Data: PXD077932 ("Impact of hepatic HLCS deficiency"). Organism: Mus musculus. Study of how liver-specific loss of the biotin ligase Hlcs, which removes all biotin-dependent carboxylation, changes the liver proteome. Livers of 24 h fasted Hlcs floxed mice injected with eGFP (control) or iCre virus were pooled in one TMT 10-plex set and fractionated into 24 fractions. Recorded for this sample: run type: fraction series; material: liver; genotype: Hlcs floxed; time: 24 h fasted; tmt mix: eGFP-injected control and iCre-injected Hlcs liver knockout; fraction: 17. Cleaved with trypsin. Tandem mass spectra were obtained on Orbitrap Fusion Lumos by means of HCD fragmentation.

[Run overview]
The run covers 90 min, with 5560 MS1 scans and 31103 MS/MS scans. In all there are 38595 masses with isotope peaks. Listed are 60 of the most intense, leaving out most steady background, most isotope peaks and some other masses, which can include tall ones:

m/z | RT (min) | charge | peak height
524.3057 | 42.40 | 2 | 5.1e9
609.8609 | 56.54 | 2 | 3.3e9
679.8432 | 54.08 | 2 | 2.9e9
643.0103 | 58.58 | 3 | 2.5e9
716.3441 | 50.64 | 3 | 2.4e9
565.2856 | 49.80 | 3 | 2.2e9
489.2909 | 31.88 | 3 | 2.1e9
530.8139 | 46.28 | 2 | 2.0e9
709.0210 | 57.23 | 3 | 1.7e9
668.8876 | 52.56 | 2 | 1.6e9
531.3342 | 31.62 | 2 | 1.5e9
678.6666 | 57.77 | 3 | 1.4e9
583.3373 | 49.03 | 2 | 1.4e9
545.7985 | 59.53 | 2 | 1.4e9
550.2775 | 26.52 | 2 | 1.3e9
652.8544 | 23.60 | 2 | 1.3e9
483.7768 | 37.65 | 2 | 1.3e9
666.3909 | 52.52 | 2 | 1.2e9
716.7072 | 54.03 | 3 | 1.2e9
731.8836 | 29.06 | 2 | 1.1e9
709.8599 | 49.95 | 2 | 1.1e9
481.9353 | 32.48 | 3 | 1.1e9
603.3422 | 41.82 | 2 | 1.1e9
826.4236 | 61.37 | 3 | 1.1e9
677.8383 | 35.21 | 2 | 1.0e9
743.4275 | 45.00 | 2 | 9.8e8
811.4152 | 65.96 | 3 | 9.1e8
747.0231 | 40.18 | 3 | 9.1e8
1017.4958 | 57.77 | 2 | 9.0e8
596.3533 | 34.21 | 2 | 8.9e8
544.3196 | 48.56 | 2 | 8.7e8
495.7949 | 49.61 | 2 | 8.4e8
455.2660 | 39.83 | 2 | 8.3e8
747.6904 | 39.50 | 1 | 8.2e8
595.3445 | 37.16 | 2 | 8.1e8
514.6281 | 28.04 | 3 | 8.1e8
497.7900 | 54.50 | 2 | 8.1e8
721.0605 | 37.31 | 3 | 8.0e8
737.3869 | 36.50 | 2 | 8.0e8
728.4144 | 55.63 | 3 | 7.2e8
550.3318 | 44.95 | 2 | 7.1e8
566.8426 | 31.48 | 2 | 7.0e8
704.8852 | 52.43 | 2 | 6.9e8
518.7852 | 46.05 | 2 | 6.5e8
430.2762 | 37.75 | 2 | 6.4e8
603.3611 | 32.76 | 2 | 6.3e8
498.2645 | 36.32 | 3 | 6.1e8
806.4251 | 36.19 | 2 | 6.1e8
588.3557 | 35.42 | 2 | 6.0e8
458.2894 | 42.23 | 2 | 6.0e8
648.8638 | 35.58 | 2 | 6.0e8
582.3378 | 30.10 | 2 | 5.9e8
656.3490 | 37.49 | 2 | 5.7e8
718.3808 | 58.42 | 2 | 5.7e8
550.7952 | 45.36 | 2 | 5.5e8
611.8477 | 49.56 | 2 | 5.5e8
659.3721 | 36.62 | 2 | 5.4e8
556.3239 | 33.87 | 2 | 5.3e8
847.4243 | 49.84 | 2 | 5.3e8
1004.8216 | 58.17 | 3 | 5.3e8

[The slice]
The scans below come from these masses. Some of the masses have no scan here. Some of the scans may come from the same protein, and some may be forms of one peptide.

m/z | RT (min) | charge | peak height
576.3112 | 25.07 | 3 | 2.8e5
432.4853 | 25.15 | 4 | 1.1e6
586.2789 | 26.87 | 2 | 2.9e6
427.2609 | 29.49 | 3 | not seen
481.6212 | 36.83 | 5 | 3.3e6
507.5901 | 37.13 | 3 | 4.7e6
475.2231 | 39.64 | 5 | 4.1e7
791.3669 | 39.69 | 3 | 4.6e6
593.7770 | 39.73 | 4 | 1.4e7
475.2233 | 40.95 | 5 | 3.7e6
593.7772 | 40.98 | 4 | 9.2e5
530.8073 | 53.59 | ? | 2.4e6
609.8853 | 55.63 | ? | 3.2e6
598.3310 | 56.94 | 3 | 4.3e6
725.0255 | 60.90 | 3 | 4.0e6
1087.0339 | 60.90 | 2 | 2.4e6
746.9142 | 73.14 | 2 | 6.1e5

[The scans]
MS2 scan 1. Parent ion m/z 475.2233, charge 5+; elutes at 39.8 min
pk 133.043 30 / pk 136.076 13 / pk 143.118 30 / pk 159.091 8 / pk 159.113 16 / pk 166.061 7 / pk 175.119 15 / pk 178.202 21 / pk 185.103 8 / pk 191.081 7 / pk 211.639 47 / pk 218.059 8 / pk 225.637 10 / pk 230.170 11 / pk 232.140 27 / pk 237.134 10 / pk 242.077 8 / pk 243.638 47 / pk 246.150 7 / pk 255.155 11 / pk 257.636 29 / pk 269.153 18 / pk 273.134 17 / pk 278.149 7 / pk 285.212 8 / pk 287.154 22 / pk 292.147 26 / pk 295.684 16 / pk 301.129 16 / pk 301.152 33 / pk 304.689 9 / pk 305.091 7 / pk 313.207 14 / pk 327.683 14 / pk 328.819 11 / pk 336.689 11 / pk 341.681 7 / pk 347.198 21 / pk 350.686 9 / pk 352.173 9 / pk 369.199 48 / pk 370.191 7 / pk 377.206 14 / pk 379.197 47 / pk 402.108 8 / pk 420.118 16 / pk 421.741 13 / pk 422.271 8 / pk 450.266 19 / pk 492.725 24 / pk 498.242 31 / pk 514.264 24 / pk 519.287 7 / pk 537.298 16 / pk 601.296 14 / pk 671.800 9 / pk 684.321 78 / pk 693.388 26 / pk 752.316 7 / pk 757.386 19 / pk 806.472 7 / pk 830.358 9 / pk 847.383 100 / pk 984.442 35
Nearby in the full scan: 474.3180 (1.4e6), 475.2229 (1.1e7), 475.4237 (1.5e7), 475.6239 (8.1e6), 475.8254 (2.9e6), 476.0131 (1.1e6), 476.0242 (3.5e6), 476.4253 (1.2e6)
Interpretation: [TMT6plex]-M[Oxidation]HSVGIC[Carbamidomethyl]GSDVHYWEHGR
Reliability: 99%
Runners-up: -
Peaks accounted for: 133.043 Imm-C(cam), 136.076 Imm-Y, 159.091 Imm-W, 175.119 y1, 185.103 y3 2+, 218.059 int C[Carbamidomethyl]G, 230.170 whole tag, 232.140 y2, 237.134 int VH, 257.636 b2 2+, 273.134 int HY-CO, 292.147 b3-H2O 2+, 301.129 int HY, 301.152 b3 2+, 305.091 int C[Carbamidomethyl]GS, 328.819 y7 3+, 341.681 b4-H2O 2+, 350.686 b4 2+, 352.173 y3-NH3, 369.199 y3, 370.191 b5-H2O 2+, 377.206 b1, 379.197 b5 2+, 420.118 int C[Carbamidomethyl]GSD, 450.266 b2-CH4SO, 492.725 y7 2+, 498.242 y4, 514.264 b2, 537.298 b3-CH4SO, 601.296 b3, 671.800 y11 2+, 684.321 y5, 693.388 b5-CH4SO, 757.386 b5, 806.472 b6-CH4SO, 830.358 y6-NH3, 847.383 y6, 984.442 y7

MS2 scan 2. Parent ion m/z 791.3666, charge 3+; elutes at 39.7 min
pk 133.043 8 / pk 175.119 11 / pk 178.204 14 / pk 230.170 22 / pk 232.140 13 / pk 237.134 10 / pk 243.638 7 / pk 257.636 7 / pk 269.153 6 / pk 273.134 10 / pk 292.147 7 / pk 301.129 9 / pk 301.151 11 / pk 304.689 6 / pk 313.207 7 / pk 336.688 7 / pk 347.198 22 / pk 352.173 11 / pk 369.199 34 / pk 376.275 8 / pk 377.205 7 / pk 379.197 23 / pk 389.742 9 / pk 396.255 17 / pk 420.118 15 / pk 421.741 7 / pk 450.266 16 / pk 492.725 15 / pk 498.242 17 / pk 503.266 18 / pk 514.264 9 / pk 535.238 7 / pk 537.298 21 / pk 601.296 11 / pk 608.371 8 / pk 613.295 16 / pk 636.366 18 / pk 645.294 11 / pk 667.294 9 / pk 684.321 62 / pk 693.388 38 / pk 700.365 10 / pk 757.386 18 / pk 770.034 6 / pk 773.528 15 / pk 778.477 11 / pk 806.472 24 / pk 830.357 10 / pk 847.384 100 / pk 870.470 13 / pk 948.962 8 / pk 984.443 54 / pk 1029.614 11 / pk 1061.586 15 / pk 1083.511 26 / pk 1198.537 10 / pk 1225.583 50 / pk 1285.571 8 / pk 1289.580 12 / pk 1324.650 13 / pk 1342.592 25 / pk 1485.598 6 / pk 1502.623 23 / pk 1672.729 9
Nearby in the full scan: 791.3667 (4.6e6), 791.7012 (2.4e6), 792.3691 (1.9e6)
The same neutral mass as scan 1, in a different charge state and at about the same time. Recurring here: scan 1's y1, y2, y3, y4, y5, y6, y7 and y7 2+.
Interpretation: [TMT6plex]-M[Oxidation]HSVGIC[Carbamidomethyl]GSDVHYWEHGR
Reliability: 99%
Runners-up: -
Peaks accounted for: 133.043 Imm-C(cam), 175.119 y1, 230.170 whole tag, 232.140 y2, 237.134 int VH, 257.636 b2 2+, 273.134 int HY-CO, 292.147 b3-H2O 2+, 301.129 int HY, 301.151 b3 2+, 352.173 y3-NH3, 369.199 y3, 377.205 b1, 379.197 b5 2+, 420.118 int C[Carbamidomethyl]GSD, 450.266 b2-CH4SO, 492.725 y7 2+, 498.242 y4, 514.264 b2, 537.298 b3-CH4SO, 601.296 b3, 636.366 b4-CH4SO, 645.294 b10 2+, 667.294 y5-NH3, 684.321 y5, 693.388 b5-CH4SO, 700.365 b4, 757.386 b5, 770.034 prec-CH4SO 3+, 806.472 b6-CH4SO, 830.357 y6-NH3, 847.384 y6, 870.470 b6, 984.443 y7, 1083.511 y8, 1198.537 y9, 1225.583 b10-CH4SO, 1285.571 y10, 1289.580 b10, 1324.650 b11-CH4SO, 1342.592 y11, 1485.598 y12-NH3, 1502.623 y12, 1672.729 y14

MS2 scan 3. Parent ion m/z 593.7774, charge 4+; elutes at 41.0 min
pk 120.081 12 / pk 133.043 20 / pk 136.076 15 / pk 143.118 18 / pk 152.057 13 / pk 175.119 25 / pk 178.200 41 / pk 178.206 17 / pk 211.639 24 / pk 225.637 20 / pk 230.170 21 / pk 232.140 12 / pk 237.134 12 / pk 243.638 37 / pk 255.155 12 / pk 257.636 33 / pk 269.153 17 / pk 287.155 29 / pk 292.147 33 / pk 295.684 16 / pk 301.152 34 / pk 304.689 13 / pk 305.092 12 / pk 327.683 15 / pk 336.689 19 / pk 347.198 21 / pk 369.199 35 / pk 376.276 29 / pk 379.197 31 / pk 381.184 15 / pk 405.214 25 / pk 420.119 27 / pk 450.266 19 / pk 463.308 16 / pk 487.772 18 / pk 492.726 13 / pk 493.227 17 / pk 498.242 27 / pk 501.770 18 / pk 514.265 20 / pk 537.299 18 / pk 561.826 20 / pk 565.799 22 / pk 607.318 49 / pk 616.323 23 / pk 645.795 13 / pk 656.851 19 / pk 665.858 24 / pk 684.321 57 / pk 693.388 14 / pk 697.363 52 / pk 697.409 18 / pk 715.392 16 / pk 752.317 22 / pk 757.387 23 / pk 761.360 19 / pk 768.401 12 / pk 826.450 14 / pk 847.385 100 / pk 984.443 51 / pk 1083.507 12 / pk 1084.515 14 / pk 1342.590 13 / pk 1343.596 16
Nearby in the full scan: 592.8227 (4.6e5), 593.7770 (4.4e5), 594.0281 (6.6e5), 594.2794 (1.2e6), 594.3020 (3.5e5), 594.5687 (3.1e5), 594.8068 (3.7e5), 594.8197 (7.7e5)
Same neutral mass as scan 1, at another charge. Recurring here: scan 1's y1, y2, y3, y4, y5, y6, y7 and y7 2+.
Interpretation: [TMT6plex]-M[Oxidation]HSVGIC[Carbamidomethyl]GSDVHYWEHGR
Reliability: 99%
Runners-up: -
Peaks accounted for: 133.043 Imm-C(cam), 136.076 Imm-Y, 175.119 y1, 230.170 whole tag, 232.140 y2, 257.636 b2 2+, 292.147 b3-H2O 2+, 301.152 b3 2+, 305.092 int C[Carbamidomethyl]GS, 369.199 y3, 379.197 b5 2+, 420.119 int C[Carbamidomethyl]GSD, 450.266 b2-CH4SO, 492.726 y7 2+, 498.242 y4, 514.265 b2, 537.299 b3-CH4SO, 684.321 y5, 693.388 b5-CH4SO, 757.387 b5, 847.385 y6, 984.443 y7, 1083.507 y8, 1084.515 y8 isotope, 1342.590 y11, 1343.596 y11 isotope

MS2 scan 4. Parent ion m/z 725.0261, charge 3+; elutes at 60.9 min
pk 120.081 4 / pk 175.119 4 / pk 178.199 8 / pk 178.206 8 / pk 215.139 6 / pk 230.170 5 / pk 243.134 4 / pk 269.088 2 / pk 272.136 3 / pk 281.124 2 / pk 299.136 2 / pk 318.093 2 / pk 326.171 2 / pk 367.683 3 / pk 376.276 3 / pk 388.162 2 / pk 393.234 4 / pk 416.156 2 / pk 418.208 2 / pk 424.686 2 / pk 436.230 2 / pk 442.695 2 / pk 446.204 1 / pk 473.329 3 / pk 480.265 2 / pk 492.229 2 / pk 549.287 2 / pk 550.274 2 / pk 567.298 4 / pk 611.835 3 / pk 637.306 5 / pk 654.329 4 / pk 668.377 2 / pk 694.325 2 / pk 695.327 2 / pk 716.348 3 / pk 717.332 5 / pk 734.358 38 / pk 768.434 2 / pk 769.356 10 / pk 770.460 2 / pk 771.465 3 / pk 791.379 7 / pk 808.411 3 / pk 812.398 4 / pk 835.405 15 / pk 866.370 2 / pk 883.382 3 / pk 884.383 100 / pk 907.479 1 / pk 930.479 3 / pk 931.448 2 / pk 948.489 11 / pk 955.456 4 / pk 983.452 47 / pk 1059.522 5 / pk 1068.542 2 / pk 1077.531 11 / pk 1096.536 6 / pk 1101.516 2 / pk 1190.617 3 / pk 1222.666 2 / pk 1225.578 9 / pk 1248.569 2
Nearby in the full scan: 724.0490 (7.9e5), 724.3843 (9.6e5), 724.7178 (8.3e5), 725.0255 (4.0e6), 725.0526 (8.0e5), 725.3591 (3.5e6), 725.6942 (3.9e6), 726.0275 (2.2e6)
Interpretation: [TMT6plex]-YSSSDDVIELTPSNFNR
Reliability: 99%
Runners-up: -
Peaks accounted for: 120.081 Imm-F, 175.119 y1, 215.139 int LT, 230.170 whole tag, 243.134 int IE, 272.136 y2-NH3, 281.124 int PSN-H2O, 299.136 int PSN, 318.093 int SDD, 367.683 y6 2+, 393.234 b1, 418.208 y7 2+, 436.230 y3, 446.204 int PSNF, 480.265 b2, 549.287 b3-H2O, 550.274 y4, 567.298 b3, 637.306 y5, 654.329 b4, 716.348 y6-H2O, 717.332 y6-NH3, 734.358 y6, 769.356 b5, 835.405 y7, 866.370 b6-H2O, 884.383 b6, 930.479 y8-H2O, 948.489 y8, 955.456 a7, 983.452 b7, 1059.522 y9-H2O, 1068.542 a8, 1077.531 y9, 1096.536 b8, 1190.617 y10, 1225.578 b9

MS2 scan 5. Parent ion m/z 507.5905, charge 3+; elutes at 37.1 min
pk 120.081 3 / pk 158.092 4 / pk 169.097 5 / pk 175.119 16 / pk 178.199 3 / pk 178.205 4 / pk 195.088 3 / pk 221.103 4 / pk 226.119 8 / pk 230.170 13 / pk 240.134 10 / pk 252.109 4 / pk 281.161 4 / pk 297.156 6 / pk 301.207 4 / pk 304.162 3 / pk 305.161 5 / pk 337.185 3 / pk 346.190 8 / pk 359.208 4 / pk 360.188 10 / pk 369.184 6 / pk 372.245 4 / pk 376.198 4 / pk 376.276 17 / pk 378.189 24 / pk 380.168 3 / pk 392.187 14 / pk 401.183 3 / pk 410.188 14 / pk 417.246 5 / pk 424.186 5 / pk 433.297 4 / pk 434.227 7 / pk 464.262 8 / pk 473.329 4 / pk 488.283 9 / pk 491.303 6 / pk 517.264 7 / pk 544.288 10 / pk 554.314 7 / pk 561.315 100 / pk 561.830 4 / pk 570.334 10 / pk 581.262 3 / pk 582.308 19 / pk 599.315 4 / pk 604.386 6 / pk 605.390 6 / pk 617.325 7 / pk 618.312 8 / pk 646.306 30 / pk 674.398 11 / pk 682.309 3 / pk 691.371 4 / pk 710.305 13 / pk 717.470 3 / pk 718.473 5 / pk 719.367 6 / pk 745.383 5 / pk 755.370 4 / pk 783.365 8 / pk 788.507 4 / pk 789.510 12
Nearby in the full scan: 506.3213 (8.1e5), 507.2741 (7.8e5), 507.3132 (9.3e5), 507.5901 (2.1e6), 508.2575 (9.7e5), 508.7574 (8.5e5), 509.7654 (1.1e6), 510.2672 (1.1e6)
Interpretation: [TMT6plex]-GM[Oxidation]M[Oxidation]EHIPAAFR
Reliability: 99%
Runners-up: -
Peaks accounted for: 120.081 Imm-F, 158.092 y1-NH3, 175.119 y1, 230.170 whole tag, 240.134 int PAA, 281.161 y5 2+, 305.161 y2-NH3, 376.198 y3-NH3, 424.186 b5 2+, 434.227 b2, 464.262 y4, 517.264 b3-CH4SO, 544.288 y5-NH3, 561.315 y5, 581.262 b3, 646.306 b4-CH4SO, 674.398 y6, 682.309 a4, 710.305 b4, 783.365 b5-CH4SO

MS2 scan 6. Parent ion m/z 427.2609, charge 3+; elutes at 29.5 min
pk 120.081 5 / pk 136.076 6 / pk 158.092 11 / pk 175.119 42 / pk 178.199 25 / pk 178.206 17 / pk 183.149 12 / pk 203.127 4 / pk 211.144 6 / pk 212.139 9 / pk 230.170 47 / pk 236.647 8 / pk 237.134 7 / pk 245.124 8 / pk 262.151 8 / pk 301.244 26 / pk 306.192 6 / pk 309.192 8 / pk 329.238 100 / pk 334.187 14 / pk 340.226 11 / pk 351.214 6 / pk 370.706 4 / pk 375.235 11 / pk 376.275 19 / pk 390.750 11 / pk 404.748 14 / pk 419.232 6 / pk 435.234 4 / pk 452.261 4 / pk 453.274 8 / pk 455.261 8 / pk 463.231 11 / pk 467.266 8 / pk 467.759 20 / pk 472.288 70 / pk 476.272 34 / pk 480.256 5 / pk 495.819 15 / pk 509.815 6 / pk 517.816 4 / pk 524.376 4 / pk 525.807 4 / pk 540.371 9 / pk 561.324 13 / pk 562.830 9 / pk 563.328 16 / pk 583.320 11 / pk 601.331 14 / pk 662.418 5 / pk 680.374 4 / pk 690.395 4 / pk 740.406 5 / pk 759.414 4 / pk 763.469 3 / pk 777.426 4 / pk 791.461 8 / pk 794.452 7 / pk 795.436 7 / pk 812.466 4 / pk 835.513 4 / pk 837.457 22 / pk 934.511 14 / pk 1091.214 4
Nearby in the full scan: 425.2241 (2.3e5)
Interpretation: [TMT6plex]-VPPREPLSR
Reliability: 99%
Runners-up: -
Peaks accounted for: 158.092 y1-NH3, 175.119 y1, 183.149 int PL-CO, 211.144 int PL, 230.170 whole tag, 236.647 y4 2+, 245.124 y2-NH3, 262.151 y2, 301.244 a1, 329.238 b1, 340.226 b4 2+, 351.214 int PPR, 370.706 y6-NH3 2+, 375.235 y3, 404.748 b5 2+, 419.232 y7-NH3 2+, 453.274 b6 2+, 455.261 y4-NH3, 467.266 y8-H2O 2+, 467.759 y8-NH3 2+, 472.288 y4, 476.272 y8 2+, 480.256 int PPRE, 509.815 b7 2+, 583.320 y5-H2O, 601.331 y5, 662.418 b4-NH3, 680.374 int PREPLS, 690.395 int PPREPL, 740.406 y6-NH3, 791.461 b5-NH3, 837.457 y7-NH3, 934.511 y8-NH3

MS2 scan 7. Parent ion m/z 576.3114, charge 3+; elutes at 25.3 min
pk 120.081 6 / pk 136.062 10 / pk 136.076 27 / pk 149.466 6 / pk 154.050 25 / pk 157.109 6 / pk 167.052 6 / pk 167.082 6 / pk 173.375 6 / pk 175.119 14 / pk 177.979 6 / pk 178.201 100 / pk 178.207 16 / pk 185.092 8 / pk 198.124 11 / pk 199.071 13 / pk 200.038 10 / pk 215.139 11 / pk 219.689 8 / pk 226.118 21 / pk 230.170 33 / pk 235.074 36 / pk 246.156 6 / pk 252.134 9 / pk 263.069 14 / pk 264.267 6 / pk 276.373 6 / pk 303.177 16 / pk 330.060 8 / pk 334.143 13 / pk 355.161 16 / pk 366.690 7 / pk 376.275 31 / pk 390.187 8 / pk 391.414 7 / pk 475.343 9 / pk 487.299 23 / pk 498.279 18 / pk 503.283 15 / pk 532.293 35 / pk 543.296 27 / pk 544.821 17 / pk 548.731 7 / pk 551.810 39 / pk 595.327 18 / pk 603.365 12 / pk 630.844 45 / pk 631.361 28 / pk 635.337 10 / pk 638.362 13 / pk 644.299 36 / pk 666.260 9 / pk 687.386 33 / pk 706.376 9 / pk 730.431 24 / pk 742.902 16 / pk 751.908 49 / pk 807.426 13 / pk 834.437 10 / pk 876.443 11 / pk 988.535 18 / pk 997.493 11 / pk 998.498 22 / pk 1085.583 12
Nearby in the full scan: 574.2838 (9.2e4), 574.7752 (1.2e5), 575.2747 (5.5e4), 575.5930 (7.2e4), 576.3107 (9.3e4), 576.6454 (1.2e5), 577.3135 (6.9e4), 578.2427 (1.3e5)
Interpretation: [TMT6plex]-STNVVYQAHHVSR
Reliability: 99%
Runners-up: -
Peaks accounted for: 136.076 Imm-Y, 157.109 y1-H2O, 175.119 y1, 230.170 whole tag, 498.279 y4, 532.293 b3, 603.365 a4, 631.361 b4, 635.337 y5, 706.376 y6, 730.431 b5, 834.437 y7, 997.493 y8

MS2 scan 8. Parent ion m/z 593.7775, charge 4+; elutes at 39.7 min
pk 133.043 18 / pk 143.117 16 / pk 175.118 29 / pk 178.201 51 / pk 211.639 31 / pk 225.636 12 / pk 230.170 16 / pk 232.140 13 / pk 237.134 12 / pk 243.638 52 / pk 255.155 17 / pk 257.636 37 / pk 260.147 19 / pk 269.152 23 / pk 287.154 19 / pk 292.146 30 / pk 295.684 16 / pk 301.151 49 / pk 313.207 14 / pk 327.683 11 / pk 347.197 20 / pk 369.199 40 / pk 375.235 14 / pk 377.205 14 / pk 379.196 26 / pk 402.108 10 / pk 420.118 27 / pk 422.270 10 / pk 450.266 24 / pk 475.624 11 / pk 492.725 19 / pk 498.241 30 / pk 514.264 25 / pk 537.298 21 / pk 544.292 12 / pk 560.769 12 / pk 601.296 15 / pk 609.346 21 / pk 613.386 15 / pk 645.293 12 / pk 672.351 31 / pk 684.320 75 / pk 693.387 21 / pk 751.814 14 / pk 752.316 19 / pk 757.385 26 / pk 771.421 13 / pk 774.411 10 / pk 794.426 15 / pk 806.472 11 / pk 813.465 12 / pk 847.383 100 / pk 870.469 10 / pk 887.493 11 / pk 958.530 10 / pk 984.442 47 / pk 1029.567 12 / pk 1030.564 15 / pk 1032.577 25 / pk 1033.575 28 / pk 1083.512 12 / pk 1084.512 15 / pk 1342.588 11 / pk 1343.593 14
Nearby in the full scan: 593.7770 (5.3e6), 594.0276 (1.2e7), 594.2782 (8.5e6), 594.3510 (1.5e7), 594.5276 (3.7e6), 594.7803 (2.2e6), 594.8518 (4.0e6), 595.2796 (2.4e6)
Same precursor as scan 3. Shared peaks include that scan's y3, y4, y5, y6, y7, y7 2+, y8 and y11.
Interpretation: [TMT6plex]-M[Oxidation]HSVGIC[Carbamidomethyl]GSDVHYWEHGR
Reliability: 99%
Runners-up: -
Peaks accounted for: 133.043 Imm-C(cam), 175.118 y1, 230.170 whole tag, 232.140 y2, 237.134 int VH, 257.636 b2 2+, 292.146 b3-H2O 2+, 301.151 b3 2+, 369.199 y3, 377.205 b1, 379.196 b5 2+, 420.118 int C[Carbamidomethyl]GSD, 450.266 b2-CH4SO, 492.725 y7 2+, 498.241 y4, 514.264 b2, 537.298 b3-CH4SO, 601.296 b3, 645.293 b10 2+, 684.320 y5, 693.387 b5-CH4SO, 751.814 y12 2+, 752.316 y12 2+ isotope, 757.385 b5, 806.472 b6-CH4SO, 847.383 y6, 870.469 b6, 984.442 y7, 1083.512 y8, 1084.512 y8 isotope, 1342.588 y11, 1343.593 y11 isotope

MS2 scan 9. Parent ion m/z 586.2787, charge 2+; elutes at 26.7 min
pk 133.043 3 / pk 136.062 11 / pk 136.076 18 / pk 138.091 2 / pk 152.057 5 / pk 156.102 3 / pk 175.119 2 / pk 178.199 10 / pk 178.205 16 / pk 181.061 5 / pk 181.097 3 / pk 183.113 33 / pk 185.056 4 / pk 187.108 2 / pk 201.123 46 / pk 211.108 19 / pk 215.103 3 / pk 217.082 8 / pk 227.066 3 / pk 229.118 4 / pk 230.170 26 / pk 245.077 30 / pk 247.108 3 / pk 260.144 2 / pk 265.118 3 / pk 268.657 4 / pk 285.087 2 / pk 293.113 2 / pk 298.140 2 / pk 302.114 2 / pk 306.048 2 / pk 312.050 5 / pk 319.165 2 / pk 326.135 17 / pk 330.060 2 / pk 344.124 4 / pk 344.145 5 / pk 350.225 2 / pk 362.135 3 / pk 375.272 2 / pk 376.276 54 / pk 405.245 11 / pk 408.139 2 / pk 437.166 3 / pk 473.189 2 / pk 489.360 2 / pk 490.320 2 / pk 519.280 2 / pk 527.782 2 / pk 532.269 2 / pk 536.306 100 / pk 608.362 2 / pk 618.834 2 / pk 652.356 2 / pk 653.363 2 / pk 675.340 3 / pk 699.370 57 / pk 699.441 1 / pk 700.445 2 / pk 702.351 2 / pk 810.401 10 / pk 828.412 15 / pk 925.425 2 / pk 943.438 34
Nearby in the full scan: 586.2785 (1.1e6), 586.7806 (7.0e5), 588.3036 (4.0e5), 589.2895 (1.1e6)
Interpretation: EVDEYC[Carbamidomethyl]K[TMT6plex]
Reliability: 98%
Runners-up: -
Peaks accounted for: 133.043 Imm-C(cam), 136.076 Imm-Y, 187.108 int VD-CO, 201.123 a2, 211.108 b2-H2O, 215.103 int VD, 217.082 int DE-CO, 227.066 int DE-H2O, 229.118 b2, 230.170 whole tag, 245.077 int DE, 265.118 int EY-CO, 293.113 int EY, 326.135 b3-H2O, 344.145 b3, 376.276 y1, 408.139 int DEY, 473.189 b4, 519.280 y2-NH3, 536.306 y2, 699.370 y3, 810.401 y4-H2O, 828.412 y4, 925.425 y5-H2O, 943.438 y5

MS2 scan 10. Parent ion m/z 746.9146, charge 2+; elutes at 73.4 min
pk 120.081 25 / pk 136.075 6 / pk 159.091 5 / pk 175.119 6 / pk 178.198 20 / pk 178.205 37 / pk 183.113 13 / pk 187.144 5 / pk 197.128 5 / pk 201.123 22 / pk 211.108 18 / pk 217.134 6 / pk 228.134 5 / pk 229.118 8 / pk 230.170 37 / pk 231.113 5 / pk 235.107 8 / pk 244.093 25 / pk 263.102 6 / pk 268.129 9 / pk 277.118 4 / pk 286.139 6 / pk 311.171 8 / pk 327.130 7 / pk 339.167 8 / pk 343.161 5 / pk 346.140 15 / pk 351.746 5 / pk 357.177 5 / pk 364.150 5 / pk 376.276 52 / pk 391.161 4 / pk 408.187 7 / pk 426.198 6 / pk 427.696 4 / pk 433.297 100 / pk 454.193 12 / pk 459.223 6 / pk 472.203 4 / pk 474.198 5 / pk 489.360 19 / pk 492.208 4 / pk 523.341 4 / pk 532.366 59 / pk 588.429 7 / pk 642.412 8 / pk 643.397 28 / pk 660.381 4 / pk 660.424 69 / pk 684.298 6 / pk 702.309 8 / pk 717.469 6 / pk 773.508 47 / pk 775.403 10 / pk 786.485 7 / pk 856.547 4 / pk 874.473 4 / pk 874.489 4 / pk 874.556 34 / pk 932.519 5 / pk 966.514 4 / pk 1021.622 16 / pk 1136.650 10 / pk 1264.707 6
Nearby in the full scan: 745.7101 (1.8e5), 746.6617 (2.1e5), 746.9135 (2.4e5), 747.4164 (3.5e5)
Interpretation: EVGADFTIQVGK[TMT6plex]
Reliability: 99%
Runners-up: -
Peaks accounted for: 120.081 Imm-F, 201.123 a2, 211.108 b2-H2O, 228.134 int QV, 229.118 b2, 230.170 whole tag, 235.107 int DF-CO, 244.093 int GAD, 263.102 int DF, 268.129 b3-H2O, 286.139 b3, 339.167 b4-H2O, 343.161 int VGAD, 346.140 int DFT-H2O, 357.177 b4, 364.150 int DFT, 376.276 y1, 391.161 int GADF, 433.297 y2, 454.193 b5-H2O, 472.203 b5, 532.366 y3, 642.412 y4-H2O, 643.397 y4-NH3, 660.424 y4, 702.309 b7-H2O, 773.508 y5, 856.547 y6-H2O, 874.556 y6, 1021.622 y7, 1136.650 y8, 1264.707 y10

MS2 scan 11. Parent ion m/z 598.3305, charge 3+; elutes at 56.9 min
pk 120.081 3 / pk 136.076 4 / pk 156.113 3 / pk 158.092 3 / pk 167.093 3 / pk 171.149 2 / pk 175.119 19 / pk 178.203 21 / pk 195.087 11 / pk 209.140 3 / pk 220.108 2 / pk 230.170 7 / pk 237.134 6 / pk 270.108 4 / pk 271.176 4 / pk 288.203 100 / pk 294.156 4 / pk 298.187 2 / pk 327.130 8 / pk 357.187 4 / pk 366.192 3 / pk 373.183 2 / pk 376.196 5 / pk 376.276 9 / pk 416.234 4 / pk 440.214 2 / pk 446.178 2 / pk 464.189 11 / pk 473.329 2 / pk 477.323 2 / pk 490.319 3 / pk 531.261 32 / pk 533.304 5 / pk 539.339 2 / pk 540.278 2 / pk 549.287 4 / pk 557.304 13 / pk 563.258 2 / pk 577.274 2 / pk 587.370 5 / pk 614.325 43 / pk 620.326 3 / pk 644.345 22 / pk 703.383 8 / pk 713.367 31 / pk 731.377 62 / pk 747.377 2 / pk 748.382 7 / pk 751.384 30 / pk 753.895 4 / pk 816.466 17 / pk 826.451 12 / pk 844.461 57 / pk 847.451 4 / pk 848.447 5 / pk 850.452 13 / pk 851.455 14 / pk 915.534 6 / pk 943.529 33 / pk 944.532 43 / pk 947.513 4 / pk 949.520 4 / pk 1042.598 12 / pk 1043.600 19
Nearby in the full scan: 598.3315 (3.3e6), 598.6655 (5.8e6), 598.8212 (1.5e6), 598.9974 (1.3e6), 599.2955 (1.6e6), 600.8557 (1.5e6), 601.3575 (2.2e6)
Interpretation: [TMT6plex]-GEN[Deamidated]LSLVVHGPGDIR
Reliability: 99%
Runners-up: -
Peaks accounted for: 158.092 y1-NH3, 167.093 int HG-CO, 175.119 y1, 195.087 int HG, 209.140 int VH-CO, 230.170 whole tag, 237.134 int VH, 270.108 int PGD, 271.176 y2-NH3, 288.203 y2, 294.156 int VHG, 327.130 int GPGD, 376.196 y7 2+, 416.234 b2, 531.261 b3, 540.278 y5-NH3, 557.304 y5, 614.325 y6, 644.345 b4, 703.383 a5, 713.367 b5-H2O, 731.377 b5, 751.384 y7, 753.895 y14 2+, 816.466 a6, 826.451 b6-H2O, 844.461 b6, 850.452 y8, 915.534 a7, 943.529 b7, 949.520 y9, 1042.598 b8

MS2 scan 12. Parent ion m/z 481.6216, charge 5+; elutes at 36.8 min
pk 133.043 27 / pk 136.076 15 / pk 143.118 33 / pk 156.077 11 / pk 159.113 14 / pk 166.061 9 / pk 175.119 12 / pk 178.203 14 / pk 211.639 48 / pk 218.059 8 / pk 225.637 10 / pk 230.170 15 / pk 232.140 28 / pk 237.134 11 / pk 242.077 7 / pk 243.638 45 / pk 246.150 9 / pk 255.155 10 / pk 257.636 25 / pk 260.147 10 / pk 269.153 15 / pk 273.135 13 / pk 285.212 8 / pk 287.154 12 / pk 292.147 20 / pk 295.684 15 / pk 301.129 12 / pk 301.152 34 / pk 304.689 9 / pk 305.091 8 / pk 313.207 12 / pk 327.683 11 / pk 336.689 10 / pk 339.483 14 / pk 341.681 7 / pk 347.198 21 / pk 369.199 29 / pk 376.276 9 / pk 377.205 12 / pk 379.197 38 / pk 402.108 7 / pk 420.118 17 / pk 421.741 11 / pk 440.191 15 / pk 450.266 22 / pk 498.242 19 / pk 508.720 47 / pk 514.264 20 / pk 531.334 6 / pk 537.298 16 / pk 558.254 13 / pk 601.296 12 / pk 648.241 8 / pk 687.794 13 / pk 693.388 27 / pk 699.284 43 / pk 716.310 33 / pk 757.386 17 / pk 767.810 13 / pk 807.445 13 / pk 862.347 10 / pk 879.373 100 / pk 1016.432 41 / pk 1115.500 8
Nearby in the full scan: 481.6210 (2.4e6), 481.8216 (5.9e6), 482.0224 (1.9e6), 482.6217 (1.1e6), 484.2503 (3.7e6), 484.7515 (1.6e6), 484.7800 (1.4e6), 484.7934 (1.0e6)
Against scan 8, the neutral mass is about 31.99 Da heavier. The peaks in common include that scan's b3, b3 2+, b5, b5 2+, y1, y2, y3 and y4. Shifted by that mass, divided by the ion's charge: scan 8's y5 to 716.310, y6 to 879.373, y7 to 1016.432, y7 2+ to 508.720, y8 to 1115.500.
Interpretation: [TMT6plex]-M[Oxidation]HSVGIC[Carbamidomethyl]GSDVHYW[Dioxidation]EHGR
Reliability: 90%
Runners-up: -
Peaks accounted for: 133.043 Imm-C(cam), 136.076 Imm-Y, 175.119 y1, 218.059 int C[Carbamidomethyl]G, 230.170 whole tag, 232.140 y2, 237.134 int VH, 257.636 b2 2+, 273.135 int HY-CO, 292.147 b3-H2O 2+, 301.129 int HY, 301.152 b3 2+, 305.091 int C[Carbamidomethyl]GS, 339.483 y7 3+, 341.681 b4-H2O 2+, 369.199 y3, 377.205 b1, 379.197 b5 2+, 420.118 int C[Carbamidomethyl]GSD, 440.191 y6 2+, 450.266 b2-CH4SO, 498.242 y4, 508.720 y7 2+, 514.264 b2, 537.298 b3-CH4SO, 558.254 y8 2+, 601.296 b3, 648.241 int HYW[Dioxidation]E, 687.794 y11 2+, 693.388 b5-CH4SO, 699.284 y5-NH3, 716.310 y5, 757.386 b5, 767.810 y12 2+, 862.347 y6-NH3, 879.373 y6, 1016.432 y7, 1115.500 y8

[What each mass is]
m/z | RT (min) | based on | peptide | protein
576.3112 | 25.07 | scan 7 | [TMT6plex]-STNVVYQAHHVSR | Papss2
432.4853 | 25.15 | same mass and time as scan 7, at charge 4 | [TMT6plex]-STNVVYQAHHVSR | Papss2
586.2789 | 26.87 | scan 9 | EVDEYC[Carbamidomethyl]K[TMT6plex] | Sord
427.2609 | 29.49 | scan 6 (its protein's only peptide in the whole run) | [TMT6plex]-VPPREPLSR | Errfi1 (rests on one peptide)
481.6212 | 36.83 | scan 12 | [TMT6plex]-M[Oxidation]HSVGIC[Carbamidomethyl]GSDVHYW[Dioxidation]EHGR | Sord
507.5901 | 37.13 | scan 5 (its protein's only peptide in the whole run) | [TMT6plex]-GM[Oxidation]M[Oxidation]EHIPAAFR | Nat8f5 (rests on one peptide)
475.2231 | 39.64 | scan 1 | [TMT6plex]-M[Oxidation]HSVGIC[Carbamidomethyl]GSDVHYWEHGR | Sord
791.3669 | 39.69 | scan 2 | [TMT6plex]-M[Oxidation]HSVGIC[Carbamidomethyl]GSDVHYWEHGR | Sord
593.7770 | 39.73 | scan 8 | [TMT6plex]-M[Oxidation]HSVGIC[Carbamidomethyl]GSDVHYWEHGR | Sord
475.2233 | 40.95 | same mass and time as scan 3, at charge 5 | [TMT6plex]-M[Oxidation]HSVGIC[Carbamidomethyl]GSDVHYWEHGR | Sord
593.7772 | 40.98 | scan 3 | [TMT6plex]-M[Oxidation]HSVGIC[Carbamidomethyl]GSDVHYWEHGR | Sord
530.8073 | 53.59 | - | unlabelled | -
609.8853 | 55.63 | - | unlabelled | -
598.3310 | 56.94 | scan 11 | [TMT6plex]-GEN[Deamidated]LSLVVHGPGDIR | Sord
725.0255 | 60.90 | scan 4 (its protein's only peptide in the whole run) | [TMT6plex]-YSSSDDVIELTPSNFNR | Pdia6 (rests on one peptide)
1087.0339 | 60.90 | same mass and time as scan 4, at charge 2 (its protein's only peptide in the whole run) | [TMT6plex]-YSSSDDVIELTPSNFNR | Pdia6 (rests on one peptide)
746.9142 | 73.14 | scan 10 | EVGADFTIQVGK[TMT6plex] | Sord

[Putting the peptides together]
- Scans 1, 2, 3, 8, 9, 10, 11 and 12: 4 peptides of Sorbitol dehydrogenase (Sord, Q64442). These scans cover residues 7-21, 39-56, 101-107 and 215-226 of its 357 residues.